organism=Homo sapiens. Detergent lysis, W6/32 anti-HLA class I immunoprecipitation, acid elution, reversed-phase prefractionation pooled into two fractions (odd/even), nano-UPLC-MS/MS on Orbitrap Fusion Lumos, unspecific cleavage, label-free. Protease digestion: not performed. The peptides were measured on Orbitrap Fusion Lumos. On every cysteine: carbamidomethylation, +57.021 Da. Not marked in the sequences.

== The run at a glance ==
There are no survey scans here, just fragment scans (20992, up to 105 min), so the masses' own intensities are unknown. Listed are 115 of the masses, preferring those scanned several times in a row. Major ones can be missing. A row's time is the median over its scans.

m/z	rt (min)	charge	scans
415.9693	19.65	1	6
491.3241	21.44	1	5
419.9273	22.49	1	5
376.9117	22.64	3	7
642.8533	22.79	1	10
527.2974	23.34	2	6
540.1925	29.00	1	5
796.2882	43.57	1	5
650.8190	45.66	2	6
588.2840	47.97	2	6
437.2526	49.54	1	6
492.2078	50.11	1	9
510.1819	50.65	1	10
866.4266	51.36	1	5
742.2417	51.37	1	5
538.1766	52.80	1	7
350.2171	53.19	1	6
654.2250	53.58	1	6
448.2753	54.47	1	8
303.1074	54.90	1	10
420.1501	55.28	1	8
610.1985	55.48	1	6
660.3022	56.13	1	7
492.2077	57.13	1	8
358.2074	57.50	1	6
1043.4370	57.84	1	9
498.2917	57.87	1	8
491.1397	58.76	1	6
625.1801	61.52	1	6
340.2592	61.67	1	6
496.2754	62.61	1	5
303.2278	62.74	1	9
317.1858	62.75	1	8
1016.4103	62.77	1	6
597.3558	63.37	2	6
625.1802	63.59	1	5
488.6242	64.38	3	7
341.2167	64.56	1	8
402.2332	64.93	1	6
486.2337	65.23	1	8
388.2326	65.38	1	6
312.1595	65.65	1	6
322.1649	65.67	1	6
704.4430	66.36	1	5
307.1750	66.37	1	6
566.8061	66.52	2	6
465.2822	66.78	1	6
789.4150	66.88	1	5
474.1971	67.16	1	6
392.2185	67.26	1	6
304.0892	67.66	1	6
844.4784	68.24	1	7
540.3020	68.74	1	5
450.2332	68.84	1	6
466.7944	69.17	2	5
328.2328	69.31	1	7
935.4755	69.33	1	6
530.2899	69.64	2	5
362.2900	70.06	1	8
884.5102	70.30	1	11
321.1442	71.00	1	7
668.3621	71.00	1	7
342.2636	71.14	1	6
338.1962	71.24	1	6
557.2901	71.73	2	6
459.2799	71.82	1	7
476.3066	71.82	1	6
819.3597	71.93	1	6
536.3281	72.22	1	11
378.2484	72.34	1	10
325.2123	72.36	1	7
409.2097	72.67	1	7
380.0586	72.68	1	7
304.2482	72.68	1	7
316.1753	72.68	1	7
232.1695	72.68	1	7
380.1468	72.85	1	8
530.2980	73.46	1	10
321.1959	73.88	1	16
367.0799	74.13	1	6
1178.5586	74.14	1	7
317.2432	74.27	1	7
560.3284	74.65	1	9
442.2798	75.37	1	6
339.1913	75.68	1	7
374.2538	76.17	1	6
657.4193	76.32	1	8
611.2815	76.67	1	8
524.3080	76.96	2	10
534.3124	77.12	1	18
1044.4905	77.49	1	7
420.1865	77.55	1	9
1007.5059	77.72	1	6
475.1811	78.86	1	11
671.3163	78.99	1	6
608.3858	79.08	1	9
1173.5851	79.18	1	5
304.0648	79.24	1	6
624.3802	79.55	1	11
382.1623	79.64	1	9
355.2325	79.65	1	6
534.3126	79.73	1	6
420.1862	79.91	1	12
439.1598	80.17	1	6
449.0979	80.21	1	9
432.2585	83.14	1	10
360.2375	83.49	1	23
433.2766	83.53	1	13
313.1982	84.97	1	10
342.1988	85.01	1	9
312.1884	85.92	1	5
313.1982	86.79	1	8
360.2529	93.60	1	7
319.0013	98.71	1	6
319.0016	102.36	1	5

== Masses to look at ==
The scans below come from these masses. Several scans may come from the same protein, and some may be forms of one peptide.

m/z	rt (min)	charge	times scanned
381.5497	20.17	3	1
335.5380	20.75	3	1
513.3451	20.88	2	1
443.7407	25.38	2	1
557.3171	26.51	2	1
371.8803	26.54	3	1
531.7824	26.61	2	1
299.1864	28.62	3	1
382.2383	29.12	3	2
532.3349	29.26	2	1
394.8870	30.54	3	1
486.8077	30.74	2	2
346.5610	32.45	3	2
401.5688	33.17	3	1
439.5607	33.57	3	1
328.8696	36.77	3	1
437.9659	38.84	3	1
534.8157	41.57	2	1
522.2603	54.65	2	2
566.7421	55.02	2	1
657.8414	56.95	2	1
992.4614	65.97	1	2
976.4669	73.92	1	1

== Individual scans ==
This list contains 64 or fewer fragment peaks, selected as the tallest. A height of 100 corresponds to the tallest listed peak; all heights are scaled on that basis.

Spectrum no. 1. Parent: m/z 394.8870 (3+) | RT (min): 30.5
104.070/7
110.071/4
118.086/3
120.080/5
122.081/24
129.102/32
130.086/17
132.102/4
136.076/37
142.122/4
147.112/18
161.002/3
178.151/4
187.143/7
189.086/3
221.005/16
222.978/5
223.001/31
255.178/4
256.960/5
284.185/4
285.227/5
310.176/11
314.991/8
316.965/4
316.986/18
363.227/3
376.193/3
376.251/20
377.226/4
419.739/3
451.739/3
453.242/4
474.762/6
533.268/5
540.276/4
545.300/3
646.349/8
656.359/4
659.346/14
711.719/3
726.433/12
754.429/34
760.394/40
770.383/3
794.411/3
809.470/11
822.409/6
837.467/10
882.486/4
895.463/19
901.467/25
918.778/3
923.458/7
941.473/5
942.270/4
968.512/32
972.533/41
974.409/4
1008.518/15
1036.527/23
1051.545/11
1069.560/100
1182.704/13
Peak assignments: y1 (132.10), imm(Y) (136.08), a2 (187.14), b5 (545.30), b6 (659.35), b7 (760.39), a8 (895.46), b8 (923.46), y8 (968.51), b9 (1051.55), y9 (1069.56)
Interpretation: LTSSRNTYKL (90%) or ITSTRSLNYK (5%)
Different peptides fit this precursor.

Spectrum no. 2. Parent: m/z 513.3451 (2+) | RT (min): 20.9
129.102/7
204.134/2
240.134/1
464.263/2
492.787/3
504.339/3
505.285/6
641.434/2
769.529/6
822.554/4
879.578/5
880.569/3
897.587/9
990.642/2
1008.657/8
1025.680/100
Peak assignments: y1-H2O (129.10), y2 (204.13), b2-NH3 (240.13), parent-H2O 2+ (504.34), y6 (641.43), y7 (769.53), b7 (822.55), b8 (879.58), y8 (897.59), parent (1025.68)
Interpretation: KQKKPLVGK (99%)

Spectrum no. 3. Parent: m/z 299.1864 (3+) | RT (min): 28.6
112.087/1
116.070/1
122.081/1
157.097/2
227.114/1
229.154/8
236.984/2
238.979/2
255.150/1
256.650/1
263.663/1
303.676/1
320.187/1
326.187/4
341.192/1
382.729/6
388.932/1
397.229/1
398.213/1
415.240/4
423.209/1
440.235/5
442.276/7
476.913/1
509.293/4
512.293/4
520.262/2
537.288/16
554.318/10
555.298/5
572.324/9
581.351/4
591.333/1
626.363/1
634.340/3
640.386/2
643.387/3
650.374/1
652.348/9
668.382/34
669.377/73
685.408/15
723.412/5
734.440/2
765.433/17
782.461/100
Peak assignments: no assignments
Interpretation: unidentified

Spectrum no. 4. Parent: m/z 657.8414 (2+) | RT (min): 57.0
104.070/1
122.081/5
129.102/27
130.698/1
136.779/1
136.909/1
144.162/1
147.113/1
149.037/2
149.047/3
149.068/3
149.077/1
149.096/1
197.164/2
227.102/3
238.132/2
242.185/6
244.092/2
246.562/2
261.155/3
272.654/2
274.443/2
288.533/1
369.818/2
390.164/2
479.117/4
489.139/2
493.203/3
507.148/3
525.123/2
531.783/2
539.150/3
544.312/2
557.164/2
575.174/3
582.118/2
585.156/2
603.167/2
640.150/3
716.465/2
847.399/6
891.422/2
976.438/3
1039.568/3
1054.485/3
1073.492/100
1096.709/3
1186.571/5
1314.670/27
Peak assignments: y1-H2O (129.10), y1 (147.11), int(PE) (227.10), b2 (242.19), int(EN) (244.09), y2 (261.16), int(PEY) (390.16), y6 (847.40), y7 (976.44), y8 (1073.49), y9 (1186.57), parent (1314.67)
Interpretation: KLPEYFFENK (99%)

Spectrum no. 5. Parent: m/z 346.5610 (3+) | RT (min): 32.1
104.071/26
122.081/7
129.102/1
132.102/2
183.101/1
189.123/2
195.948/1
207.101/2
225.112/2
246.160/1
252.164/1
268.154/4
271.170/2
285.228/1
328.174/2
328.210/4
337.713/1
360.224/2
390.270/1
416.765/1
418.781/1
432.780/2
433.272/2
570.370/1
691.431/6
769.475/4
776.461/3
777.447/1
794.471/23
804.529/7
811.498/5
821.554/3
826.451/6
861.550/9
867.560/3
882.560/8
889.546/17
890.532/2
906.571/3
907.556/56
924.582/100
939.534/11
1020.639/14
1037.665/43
Peak assignments: no assignments
Interpretation: no reliable match

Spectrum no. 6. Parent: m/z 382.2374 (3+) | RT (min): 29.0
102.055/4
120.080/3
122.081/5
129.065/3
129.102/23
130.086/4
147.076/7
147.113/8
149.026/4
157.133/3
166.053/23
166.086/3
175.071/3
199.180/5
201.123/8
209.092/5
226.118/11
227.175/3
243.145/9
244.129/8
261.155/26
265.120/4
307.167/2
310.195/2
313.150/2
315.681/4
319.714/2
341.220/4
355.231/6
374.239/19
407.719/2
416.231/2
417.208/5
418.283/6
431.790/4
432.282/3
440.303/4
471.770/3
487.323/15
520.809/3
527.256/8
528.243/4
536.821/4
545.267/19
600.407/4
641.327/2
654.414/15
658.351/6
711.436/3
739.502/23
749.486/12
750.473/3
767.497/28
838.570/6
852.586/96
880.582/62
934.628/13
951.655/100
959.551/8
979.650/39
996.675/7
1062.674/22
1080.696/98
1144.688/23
Peak assignments: y1-CH4SO (102.06), b2-NH3 2+ (120.08), y1 (166.05), y2-CH4SO (201.12), y2 (265.12), y5 2+ (310.20), b7-H2O 2+ (431.79), b7-NH3 2+ (432.28), b5 (654.41), a6 (739.50), b6-H2O (749.49), b6-NH3 (750.47), b6 (767.50), a7 (852.59), b7 (880.58), a8 (951.66), b8 (979.65), parent (1144.69)
Interpretation: RVRNKLIVM(ox) (99%)
Further peaks fit a co-eluting peptide: SSNKQILINK (3+, m/z 382.23): y1 (147.11), b2 (175.07), y2 (261.16), y3 (374.24), b4 (417.21), y4 (487.32), b5 (545.27), y5 (600.41), b6 (658.35)

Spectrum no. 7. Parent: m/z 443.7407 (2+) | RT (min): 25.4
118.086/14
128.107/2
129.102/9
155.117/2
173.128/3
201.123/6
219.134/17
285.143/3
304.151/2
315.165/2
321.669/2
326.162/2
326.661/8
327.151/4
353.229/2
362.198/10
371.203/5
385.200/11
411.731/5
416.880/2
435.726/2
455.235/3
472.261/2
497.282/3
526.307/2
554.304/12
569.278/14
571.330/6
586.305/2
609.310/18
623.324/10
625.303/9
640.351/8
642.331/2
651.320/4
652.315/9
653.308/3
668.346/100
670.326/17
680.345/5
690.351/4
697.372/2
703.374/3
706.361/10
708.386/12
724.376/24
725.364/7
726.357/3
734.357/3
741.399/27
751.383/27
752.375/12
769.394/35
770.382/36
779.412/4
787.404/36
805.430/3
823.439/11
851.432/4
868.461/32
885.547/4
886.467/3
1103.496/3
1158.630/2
Peak assignments: y1 (118.09), y2-H2O (201.12), y2 (219.13), y3-H2O (315.17), b7-NH3 2+ (326.16), b3 (353.23), b8 2+ (385.20), int(PRGSG) (455.24), b5 (497.28), a6 (526.31), b6 (554.30), int(PRGSGN) (569.28), a7 (640.35), b7-NH3 (651.32), b7 (668.35), y7 (690.35), a8 (741.40), b8-H2O (751.38), b8 (769.39), y8-NH3 (770.38), y8 (787.40), parent (886.47)
Interpretation: VPRGSGNTV (99%)

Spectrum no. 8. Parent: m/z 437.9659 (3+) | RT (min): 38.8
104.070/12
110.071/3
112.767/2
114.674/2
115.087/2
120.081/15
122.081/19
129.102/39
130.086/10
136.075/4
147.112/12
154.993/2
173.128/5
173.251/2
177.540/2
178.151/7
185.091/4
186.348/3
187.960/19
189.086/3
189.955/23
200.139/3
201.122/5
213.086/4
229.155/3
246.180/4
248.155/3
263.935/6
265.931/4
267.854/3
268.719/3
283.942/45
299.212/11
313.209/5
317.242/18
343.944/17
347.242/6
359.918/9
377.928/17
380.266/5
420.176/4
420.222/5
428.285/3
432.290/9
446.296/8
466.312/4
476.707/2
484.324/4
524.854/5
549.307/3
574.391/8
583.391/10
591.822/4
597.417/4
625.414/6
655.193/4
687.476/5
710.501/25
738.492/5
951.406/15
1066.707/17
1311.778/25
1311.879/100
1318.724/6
Peak assignments: y1-H2O (129.10), y1-NH3 (130.09), y1 (147.11), y3 2+ (173.13), y2-NH3 (229.16), y2 (246.18), b4-NH3 2+ (248.16), b5 2+ (313.21), y4-H2O (428.29), parent-NH3 3+ (432.29), y4 (446.30), b8 2+ (484.32), b9-H2O 2+ (524.85), y5 (574.39), b10 2+ (583.39), a5 (597.42), b5 (625.41), y6 (687.48), a6 (710.50), b6 (738.49), b9 (1066.71), parent (1311.88)
Interpretation: RLKNLLKTVVK (99%)

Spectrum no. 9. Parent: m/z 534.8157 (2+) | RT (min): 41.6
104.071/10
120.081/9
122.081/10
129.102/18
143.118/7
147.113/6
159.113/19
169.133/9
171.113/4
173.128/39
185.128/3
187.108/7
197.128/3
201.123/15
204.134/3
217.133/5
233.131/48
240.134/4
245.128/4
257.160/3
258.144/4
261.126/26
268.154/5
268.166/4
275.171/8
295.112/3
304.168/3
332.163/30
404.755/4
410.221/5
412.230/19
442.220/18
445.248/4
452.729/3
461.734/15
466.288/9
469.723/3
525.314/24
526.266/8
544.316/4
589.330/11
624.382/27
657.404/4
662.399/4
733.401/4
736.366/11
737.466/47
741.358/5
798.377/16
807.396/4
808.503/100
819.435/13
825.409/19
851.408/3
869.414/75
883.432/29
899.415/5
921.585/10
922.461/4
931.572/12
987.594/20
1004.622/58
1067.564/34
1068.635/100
Peak assignments: y1-H2O (129.10), y1 (147.11), b2-CH4SO (197.13), a2 (233.13), y2-H2O (257.16), y2-NH3 (258.14), b2 (261.13), b3-CH4SO (268.17), y2 (275.17), a3 (304.17), b3 (332.16), y7 2+ (404.76), y3 (412.23), b4 (445.25), y4 (525.31), b5 (544.32), y5 (624.38), b6 (657.40), y6 (737.47), y7 (808.50), y8 (921.59)
Interpretation: M(ox)LALVLHQK (99%)

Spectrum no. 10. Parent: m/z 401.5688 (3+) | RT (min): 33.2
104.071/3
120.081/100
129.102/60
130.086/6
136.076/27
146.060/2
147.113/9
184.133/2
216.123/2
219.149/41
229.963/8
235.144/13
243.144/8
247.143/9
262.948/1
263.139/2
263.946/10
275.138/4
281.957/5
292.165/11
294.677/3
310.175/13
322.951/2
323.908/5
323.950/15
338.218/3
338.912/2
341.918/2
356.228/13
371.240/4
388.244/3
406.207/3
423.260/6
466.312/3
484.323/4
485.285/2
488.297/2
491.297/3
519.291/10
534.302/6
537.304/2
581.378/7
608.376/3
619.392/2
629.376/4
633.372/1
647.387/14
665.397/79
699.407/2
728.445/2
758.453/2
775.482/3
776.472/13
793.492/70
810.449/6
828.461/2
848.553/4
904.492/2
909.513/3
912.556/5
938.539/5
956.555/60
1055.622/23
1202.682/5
Peak assignments: imm(F) (120.08), y1-H2O (129.10), y1-NH3 (130.09), imm(Y) (136.08), y1 (147.11), a2 (219.15), int(VY-CO) (235.14), int(KGG) (243.14), b2 (247.14), int(VY) (263.14), y2-H2O (292.17), y2 (310.18), int(GGKI) (356.23), int(KGGK) (371.24), int(YKGG) (406.21), y3 (423.26), y5 (608.38), y6 (665.40), y7-NH3 (776.47), y7 (793.49), y8 (956.56), y9 (1055.62)
Interpretation: FVYKGGKIYK (99%)

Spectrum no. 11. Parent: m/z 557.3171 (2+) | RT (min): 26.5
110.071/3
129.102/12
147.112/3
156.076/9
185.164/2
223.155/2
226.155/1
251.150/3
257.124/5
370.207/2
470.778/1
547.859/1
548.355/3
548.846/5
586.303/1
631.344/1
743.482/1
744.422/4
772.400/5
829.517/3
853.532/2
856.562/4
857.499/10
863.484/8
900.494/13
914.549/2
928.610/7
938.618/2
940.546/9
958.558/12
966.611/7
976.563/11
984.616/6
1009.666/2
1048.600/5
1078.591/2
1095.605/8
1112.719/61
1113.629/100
Peak assignments: imm(H) (110.07), y1 (156.08), a2 (223.16), b2 (251.15), y2 (257.12), y3 (370.21), b8-H2O 2+ (470.78), b5 (631.34), b6 (744.42), a7 (829.52), b7 (857.50), y7 (863.48), b8-H2O (940.55), b8 (958.56), y8 (976.56), parent (1113.63)
Interpretation: HLSRHILTH (99%)

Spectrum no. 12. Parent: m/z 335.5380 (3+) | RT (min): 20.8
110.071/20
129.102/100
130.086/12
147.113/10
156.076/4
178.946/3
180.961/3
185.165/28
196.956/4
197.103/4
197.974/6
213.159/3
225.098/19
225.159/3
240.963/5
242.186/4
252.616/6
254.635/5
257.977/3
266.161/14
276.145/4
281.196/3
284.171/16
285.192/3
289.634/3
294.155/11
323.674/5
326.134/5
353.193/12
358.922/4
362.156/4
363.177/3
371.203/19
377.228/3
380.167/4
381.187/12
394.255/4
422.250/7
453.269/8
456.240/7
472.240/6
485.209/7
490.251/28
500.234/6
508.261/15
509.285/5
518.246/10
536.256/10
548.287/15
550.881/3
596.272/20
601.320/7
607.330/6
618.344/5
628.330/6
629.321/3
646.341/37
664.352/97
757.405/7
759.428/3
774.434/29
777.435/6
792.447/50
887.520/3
Peak assignments: imm(H) (110.07), y1-H2O (129.10), y1-NH3 (130.09), y1 (147.11), a2 (185.17), int(HS-CO) (197.10), b2 (213.16), int(HS) (225.10), int(LK) (242.19), y4 2+ (254.64), y2-H2O (266.16), y2 (284.17), int(KGV) (285.19), int(GVH) (294.16), y6-H2O 2+ (323.67), y3-H2O (353.19), int(HSH) (362.16), y3 (371.20), int(GVHS) (381.19), int(KGVH) (422.25), y8 2+ (453.27), y4-H2O (490.25), y4 (508.26), y5 (607.33), y6-H2O (646.34), y6 (664.35), y7-H2O (774.43), y7 (792.45), y8-H2O (887.52)
Interpretation: VLKGVHSHK (99%)

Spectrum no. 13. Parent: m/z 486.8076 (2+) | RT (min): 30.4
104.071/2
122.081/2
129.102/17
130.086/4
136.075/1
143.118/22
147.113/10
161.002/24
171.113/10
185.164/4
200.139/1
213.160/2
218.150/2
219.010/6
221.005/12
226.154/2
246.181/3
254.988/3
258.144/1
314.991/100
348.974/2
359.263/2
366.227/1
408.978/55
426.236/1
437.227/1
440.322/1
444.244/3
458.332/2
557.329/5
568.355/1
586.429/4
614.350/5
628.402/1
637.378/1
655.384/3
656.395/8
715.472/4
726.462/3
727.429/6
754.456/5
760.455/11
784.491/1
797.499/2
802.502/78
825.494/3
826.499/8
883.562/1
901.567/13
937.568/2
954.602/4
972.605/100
Peak assignments: y1-H2O (129.10), y1-NH3 (130.09), a2 (143.12), y1 (147.11), b2 (171.11), y2 (246.18), b3 (258.14), y3 (359.26), y4-H2O (440.32), int(VSEK) (444.24), y4 (458.33), y5 (586.43), b6 (614.35), y6 (715.47), b7 (727.43), y7-H2O (784.49), y7 (802.50), b8 (826.50), y8-H2O (883.56), y8 (901.57), parent (972.61)
Interpretation: AVSEKVIVK (99%)

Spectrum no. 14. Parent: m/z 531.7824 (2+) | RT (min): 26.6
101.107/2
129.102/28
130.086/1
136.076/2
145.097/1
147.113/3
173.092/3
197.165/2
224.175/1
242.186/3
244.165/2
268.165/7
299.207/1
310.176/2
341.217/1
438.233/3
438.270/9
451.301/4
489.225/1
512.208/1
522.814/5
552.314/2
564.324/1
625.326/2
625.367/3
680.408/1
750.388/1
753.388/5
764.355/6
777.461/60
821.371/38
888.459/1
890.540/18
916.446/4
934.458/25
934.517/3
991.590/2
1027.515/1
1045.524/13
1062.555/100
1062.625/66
Peak assignments: a1 (101.11), y1-H2O (129.10), y1-NH3 (130.09), imm(Y) (136.08), y1 (147.11), b2-H2O (224.18), b2 (242.19), int(LGP) (268.17), b3 (299.21), y2 (310.18), y3 (438.23), b6 (625.33), b7 (753.39), y6 (764.36), y7 (821.37), a8 (888.46), b8 (916.45), y8 (934.46), parent (1062.56)
Interpretation: KLGPNDQYK (99%)
Further peaks fit a co-eluting peptide: ATLPKNPPPK (2+, m/z 531.82): b2 (173.09), y2 (244.17), y3 (341.22), y4 (438.27), y5 (552.31), b6 (625.37), y6 (680.41), y7 (777.46), y8 (890.54), y9 (991.59)

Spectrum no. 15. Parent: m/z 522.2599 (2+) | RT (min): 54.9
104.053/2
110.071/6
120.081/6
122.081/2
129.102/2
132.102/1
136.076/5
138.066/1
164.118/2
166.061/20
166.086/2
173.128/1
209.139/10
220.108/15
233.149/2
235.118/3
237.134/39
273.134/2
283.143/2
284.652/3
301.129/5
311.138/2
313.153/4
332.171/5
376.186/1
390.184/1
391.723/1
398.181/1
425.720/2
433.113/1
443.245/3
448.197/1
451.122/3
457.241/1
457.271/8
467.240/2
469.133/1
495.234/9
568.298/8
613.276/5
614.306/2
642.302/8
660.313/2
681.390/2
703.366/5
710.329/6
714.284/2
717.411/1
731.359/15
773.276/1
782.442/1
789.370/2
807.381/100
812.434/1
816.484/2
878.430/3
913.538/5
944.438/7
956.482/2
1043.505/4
Peak assignments: imm(H) (110.07), imm(F) (120.08), imm(Y) (136.08), y1 (166.09), a2 (209.14), int(HP) (235.12), b2 (237.13), int(HY-CO) (273.13), int(YF-CO) (283.14), b5 2+ (284.65), int(HY) (301.13), int(YF) (311.14), y2 (313.15), int(HPP) (332.17), int(PHY) (398.18), int(HYF) (448.20), int(PPHY) (495.23), b5 (568.30), y4 (613.28), int(PPHYF) (642.30), a6 (703.37), y5 (710.33), b6 (731.36), y6 (807.38), b7 (878.43), y7 (944.44), parent (1043.51)
Interpretation: VHPPHYFF (99%)

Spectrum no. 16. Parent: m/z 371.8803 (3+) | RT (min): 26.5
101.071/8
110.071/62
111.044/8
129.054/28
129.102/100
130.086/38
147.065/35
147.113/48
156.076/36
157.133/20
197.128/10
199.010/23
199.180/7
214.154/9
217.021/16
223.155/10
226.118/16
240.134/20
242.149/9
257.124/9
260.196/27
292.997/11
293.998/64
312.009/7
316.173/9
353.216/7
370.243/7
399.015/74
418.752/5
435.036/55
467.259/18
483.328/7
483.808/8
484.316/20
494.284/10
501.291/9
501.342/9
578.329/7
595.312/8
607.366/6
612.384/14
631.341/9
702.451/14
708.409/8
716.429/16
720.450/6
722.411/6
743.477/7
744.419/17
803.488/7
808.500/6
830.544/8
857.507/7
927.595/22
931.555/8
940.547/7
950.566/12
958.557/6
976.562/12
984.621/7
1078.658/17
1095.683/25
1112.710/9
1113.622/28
The same neutral mass as scan 11, at another charge and at about the same time. The peaks in common include that scan's b5, b6, b7, b8, y1, y2 and y8.
Peak assignments: imm(H) (110.07), y1 (156.08), a2 (223.16), y4 2+ (242.15), y2 (257.12), b5 2+ (316.17), b4 (494.28), b5 (631.34), a6 (716.43), b6 (744.42), b7 (857.51), b8-H2O (940.55), b8 (958.56), y8 (976.56), parent (1113.62)
Interpretation: HLSRHILTH (99%)

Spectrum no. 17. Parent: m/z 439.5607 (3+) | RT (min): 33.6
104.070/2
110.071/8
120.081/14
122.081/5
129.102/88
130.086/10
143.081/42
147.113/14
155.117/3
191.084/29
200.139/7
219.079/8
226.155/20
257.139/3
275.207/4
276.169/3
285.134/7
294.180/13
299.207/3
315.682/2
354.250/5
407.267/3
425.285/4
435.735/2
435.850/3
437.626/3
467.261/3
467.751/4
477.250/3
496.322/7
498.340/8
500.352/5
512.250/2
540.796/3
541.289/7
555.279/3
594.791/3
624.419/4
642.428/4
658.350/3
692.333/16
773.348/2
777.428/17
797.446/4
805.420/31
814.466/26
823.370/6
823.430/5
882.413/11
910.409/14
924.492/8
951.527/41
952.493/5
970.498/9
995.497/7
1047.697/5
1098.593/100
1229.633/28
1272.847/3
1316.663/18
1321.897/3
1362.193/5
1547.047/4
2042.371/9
Peak assignments: imm(H) (110.07), imm(F) (120.08), y1-H2O (129.10), y1-NH3 (130.09), y1 (147.11), a2 (191.08), b2 (219.08), int(FH-CO) (257.14), y2-H2O (276.17), int(FH) (285.13), y2 (294.18), y3 (407.27), y7-NH3 2+ (467.75), b8 2+ (512.25), y8-NH3 2+ (541.29), int(FHNR) (555.28), b6 (773.35), y6-NH3 (797.45), y6 (814.47), a7 (882.41), b7 (910.41), y7 (951.53), y8 (1098.59), y9 (1229.63), parent (1316.66)
Interpretation: SMFHNRHLFK (99%)

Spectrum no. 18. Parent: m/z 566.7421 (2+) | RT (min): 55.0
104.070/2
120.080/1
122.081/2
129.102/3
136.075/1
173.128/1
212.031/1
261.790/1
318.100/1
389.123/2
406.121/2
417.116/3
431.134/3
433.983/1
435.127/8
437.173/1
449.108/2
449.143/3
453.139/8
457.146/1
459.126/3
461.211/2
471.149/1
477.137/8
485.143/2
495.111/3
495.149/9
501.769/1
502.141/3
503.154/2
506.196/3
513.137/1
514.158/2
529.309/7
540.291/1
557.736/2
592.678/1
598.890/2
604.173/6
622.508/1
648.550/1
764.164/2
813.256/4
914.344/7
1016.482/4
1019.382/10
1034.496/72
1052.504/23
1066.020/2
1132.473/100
Peak assignments: no assignments
Interpretation: unidentified

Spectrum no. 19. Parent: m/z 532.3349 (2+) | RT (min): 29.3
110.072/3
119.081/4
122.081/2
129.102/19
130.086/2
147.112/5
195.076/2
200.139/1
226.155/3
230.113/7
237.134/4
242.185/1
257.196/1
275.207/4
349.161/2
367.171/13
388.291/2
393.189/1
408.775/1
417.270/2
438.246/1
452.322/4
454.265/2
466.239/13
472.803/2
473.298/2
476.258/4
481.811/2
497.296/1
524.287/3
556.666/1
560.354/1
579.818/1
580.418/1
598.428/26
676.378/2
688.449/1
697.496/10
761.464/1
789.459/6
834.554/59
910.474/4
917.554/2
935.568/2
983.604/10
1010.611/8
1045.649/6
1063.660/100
Peak assignments: imm(H) (110.07), y1-H2O (129.10), y1-NH3 (130.09), y1 (147.11), b2 (230.11), int(HV) (237.13), int(LK) (242.19), y2-H2O (257.20), y2 (275.21), b3-H2O (349.16), b3 (367.17), y3 (388.29), a4 (438.25), int(PLLK) (452.32), b4 (466.24), y8-NH3 2+ (473.30), y8 2+ (481.81), y5 (598.43), b6 (676.38), y6 (697.50), a7 (761.46), b7 (789.46), y7 (834.55), b8 (917.55), parent (1063.66)
Interpretation: TQHVPLLKK (99%)

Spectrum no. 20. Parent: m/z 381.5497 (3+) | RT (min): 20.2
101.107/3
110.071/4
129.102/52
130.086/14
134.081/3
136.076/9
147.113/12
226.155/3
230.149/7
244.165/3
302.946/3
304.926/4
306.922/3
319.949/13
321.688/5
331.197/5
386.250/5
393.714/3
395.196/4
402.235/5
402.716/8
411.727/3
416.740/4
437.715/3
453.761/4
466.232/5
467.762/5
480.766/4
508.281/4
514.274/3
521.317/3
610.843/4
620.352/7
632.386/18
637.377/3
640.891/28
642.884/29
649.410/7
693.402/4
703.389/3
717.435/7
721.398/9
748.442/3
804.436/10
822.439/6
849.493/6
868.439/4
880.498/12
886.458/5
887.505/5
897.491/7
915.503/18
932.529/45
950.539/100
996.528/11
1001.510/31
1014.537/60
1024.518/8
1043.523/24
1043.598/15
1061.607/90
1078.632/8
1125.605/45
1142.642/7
Peak assignments: a1 (101.11), y1-H2O (129.10), y1-NH3 (130.09), imm(Y) (136.08), y1 (147.11), b2 (230.15), y3-CH4SO (331.20), b3 (386.25), y3 (395.20), y4-CH4SO (402.24), b7-NH3 2+ (416.74), y4 (466.23), b6 (748.44), b7 (849.49), b8-CH4SO (932.53), y8-CH4SO (950.54), b8 (996.53), y8 (1014.54)
Interpretation: KTRKYATM(ox)K (99%)

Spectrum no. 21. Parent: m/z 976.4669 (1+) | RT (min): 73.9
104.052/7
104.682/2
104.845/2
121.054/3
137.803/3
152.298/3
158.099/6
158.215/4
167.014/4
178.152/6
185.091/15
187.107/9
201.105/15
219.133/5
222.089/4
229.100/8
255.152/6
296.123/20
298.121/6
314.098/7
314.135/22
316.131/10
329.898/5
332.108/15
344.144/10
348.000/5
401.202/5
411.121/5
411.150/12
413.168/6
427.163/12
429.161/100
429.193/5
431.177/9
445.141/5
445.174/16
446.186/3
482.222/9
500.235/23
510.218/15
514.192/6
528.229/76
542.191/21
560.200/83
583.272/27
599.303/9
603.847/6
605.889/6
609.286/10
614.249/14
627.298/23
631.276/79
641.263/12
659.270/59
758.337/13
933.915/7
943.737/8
Peak assignments: imm(M) (104.05), a2 (201.11), y2 (219.13), b2 (229.10), int(PSE-H2O) (296.12), int(SED-H2O) (314.10), int(PSE) (314.14), b3 (316.13), int(SED) (332.11), int(EDV) (344.14), int(DVVS) (401.20), b4-H2O (427.16), int(PSED) (429.16), int(SEDV) (431.18), b4 (445.17), int(PSEDV) (528.23), b5-H2O (542.19), b5 (560.20), int(PSEDVV) (627.30), a6 (631.28), b6-H2O (641.26), b6 (659.27), b7 (758.34)
Interpretation: MPSEDVVSL (99%)

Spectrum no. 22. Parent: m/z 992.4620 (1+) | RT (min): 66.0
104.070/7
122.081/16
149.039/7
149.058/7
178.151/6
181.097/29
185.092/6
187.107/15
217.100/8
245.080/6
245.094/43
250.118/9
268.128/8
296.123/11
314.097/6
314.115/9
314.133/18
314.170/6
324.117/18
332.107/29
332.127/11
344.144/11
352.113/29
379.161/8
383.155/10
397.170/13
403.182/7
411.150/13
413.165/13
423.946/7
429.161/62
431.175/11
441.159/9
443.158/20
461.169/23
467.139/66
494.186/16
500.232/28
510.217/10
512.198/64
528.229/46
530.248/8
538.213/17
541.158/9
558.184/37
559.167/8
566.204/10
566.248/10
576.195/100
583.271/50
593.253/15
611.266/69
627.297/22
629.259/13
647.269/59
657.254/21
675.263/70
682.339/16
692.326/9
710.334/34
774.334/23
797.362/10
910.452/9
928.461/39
Against scan 21, the neutral mass is about 16.00 Da heavier. Moved by the same mass: that scan's b2 to 245.09, b3 to 332.13, b4 to 461.17, b5 to 576.20, b6 to 675.26.
Peak assignments: b2-CH4SO (181.10), a2 (217.10), b2 (245.09), b3-CH4SO (268.13), int(PSE-H2O) (296.12), int(SED-H2O) (314.10), int(PSE) (314.13), int(DVV) (314.17), int(SED) (332.11), b3 (332.13), int(EDV) (344.14), b4-CH4SO (397.17), int(PSED) (429.16), int(SEDV) (431.18), b4-H2O (443.16), b4 (461.17), b5-CH4SO (512.20), int(PSEDV) (528.23), b5-H2O (558.18), b5 (576.20), b6-CH4SO (611.27), int(PSEDVV) (627.30), a6 (647.27), b6-H2O (657.25), b6 (675.26), b7-CH4SO (710.33), b7 (774.33), b8-CH4SO (797.36), parent-CH4SO (928.46)
Interpretation: M(ox)PSEDVVSL (99%)

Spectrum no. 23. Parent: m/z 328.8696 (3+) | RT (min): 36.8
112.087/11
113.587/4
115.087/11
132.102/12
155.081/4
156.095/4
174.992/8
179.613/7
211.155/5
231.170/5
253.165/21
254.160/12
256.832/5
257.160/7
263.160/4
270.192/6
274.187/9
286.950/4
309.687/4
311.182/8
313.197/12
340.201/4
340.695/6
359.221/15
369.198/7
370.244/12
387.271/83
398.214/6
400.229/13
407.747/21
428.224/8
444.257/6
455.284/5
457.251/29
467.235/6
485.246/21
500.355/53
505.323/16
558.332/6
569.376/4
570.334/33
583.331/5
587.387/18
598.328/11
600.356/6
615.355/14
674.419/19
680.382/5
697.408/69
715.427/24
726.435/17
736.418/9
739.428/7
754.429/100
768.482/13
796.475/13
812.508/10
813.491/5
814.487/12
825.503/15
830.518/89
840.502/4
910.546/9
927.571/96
Peak assignments: imm(R-NH3) (112.09), y1 (132.10), b2 (155.08), b3 2+ (156.10), y2 (231.17), int(PR) (254.16), int(LR) (270.19), b3 (311.18), y3-NH3 (370.24), y3 (387.27), b4 (398.21), int(PRSS) (428.22), int(RSSL) (444.26), y8-H2O 2+ (455.28), a5 (457.25), b5-H2O (467.24), b5 (485.25), y4 (500.36), y5-H2O (569.38), a6 (570.33), y5 (587.39), b6 (598.33), y6 (674.42), int(PRSSLR) (697.41), a7 (726.44), b7-H2O (736.42), b7 (754.43), y7-H2O (812.51), y7-NH3 (813.49), y7 (830.52), y8-NH3 (910.55), y8 (927.57)
Interpretation: GPRSSLRVL (99%)

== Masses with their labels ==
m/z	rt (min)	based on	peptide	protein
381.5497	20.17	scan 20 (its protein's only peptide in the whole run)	KTRKYATM(ox)K	FCF1 (rests on one peptide)
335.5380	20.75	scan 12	VLKGVHSHK	RPL23A
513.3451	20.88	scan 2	KQKKPLVGK	RPL4
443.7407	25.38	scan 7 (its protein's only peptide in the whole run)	VPRGSGNTV	UCKL1 (rests on one peptide)
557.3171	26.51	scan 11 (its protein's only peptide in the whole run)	HLSRHILTH	GTF3A (rests on one peptide)
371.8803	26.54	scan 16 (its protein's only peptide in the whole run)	HLSRHILTH	GTF3A (rests on one peptide)
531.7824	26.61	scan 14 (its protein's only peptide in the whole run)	KLGPNDQYK	NDUFA4 (rests on one peptide)
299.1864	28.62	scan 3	not assigned	-
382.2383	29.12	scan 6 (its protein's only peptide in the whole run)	RVRNKLIVM(ox)	TCEAL9 (rests on one peptide)
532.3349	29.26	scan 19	TQHVPLLKK	FANCD2
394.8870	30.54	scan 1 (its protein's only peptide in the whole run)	LTSSRNTYKL	PCDHGB4 (rests on one peptide)
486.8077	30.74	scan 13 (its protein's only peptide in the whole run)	AVSEKVIVK	ARID5B (rests on one peptide)
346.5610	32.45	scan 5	not assigned	-
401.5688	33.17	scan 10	FVYKGGKIYK	GDI1 (or a close relative)
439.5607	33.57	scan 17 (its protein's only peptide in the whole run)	SMFHNRHLFK	PRMT1 (rests on one peptide)
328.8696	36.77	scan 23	GPRSSLRVL	SF3B3
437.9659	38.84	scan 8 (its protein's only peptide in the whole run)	RLKNLLKTVVK	ATAD2 (rests on one peptide)
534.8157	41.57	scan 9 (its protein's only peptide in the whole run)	M(ox)LALVLHQK	CLN6 (rests on one peptide)
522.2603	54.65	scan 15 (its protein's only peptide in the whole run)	VHPPHYFF	FBXO3 (rests on one peptide)
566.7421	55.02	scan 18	not assigned	-
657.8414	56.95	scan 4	KLPEYFFENK	FANCD2
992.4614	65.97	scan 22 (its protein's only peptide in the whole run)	M(ox)PSEDVVSL	VPS35 (rests on one peptide)
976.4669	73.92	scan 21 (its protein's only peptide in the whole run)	MPSEDVVSL	VPS35 (rests on one peptide)

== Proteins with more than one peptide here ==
- Scans 4 and 19: 2 peptides of Fanconi anemia group D2 protein (FANCD2, Q9BXW9). These scans cover residues 156-165 and 1354-1362 of its 1451 residues.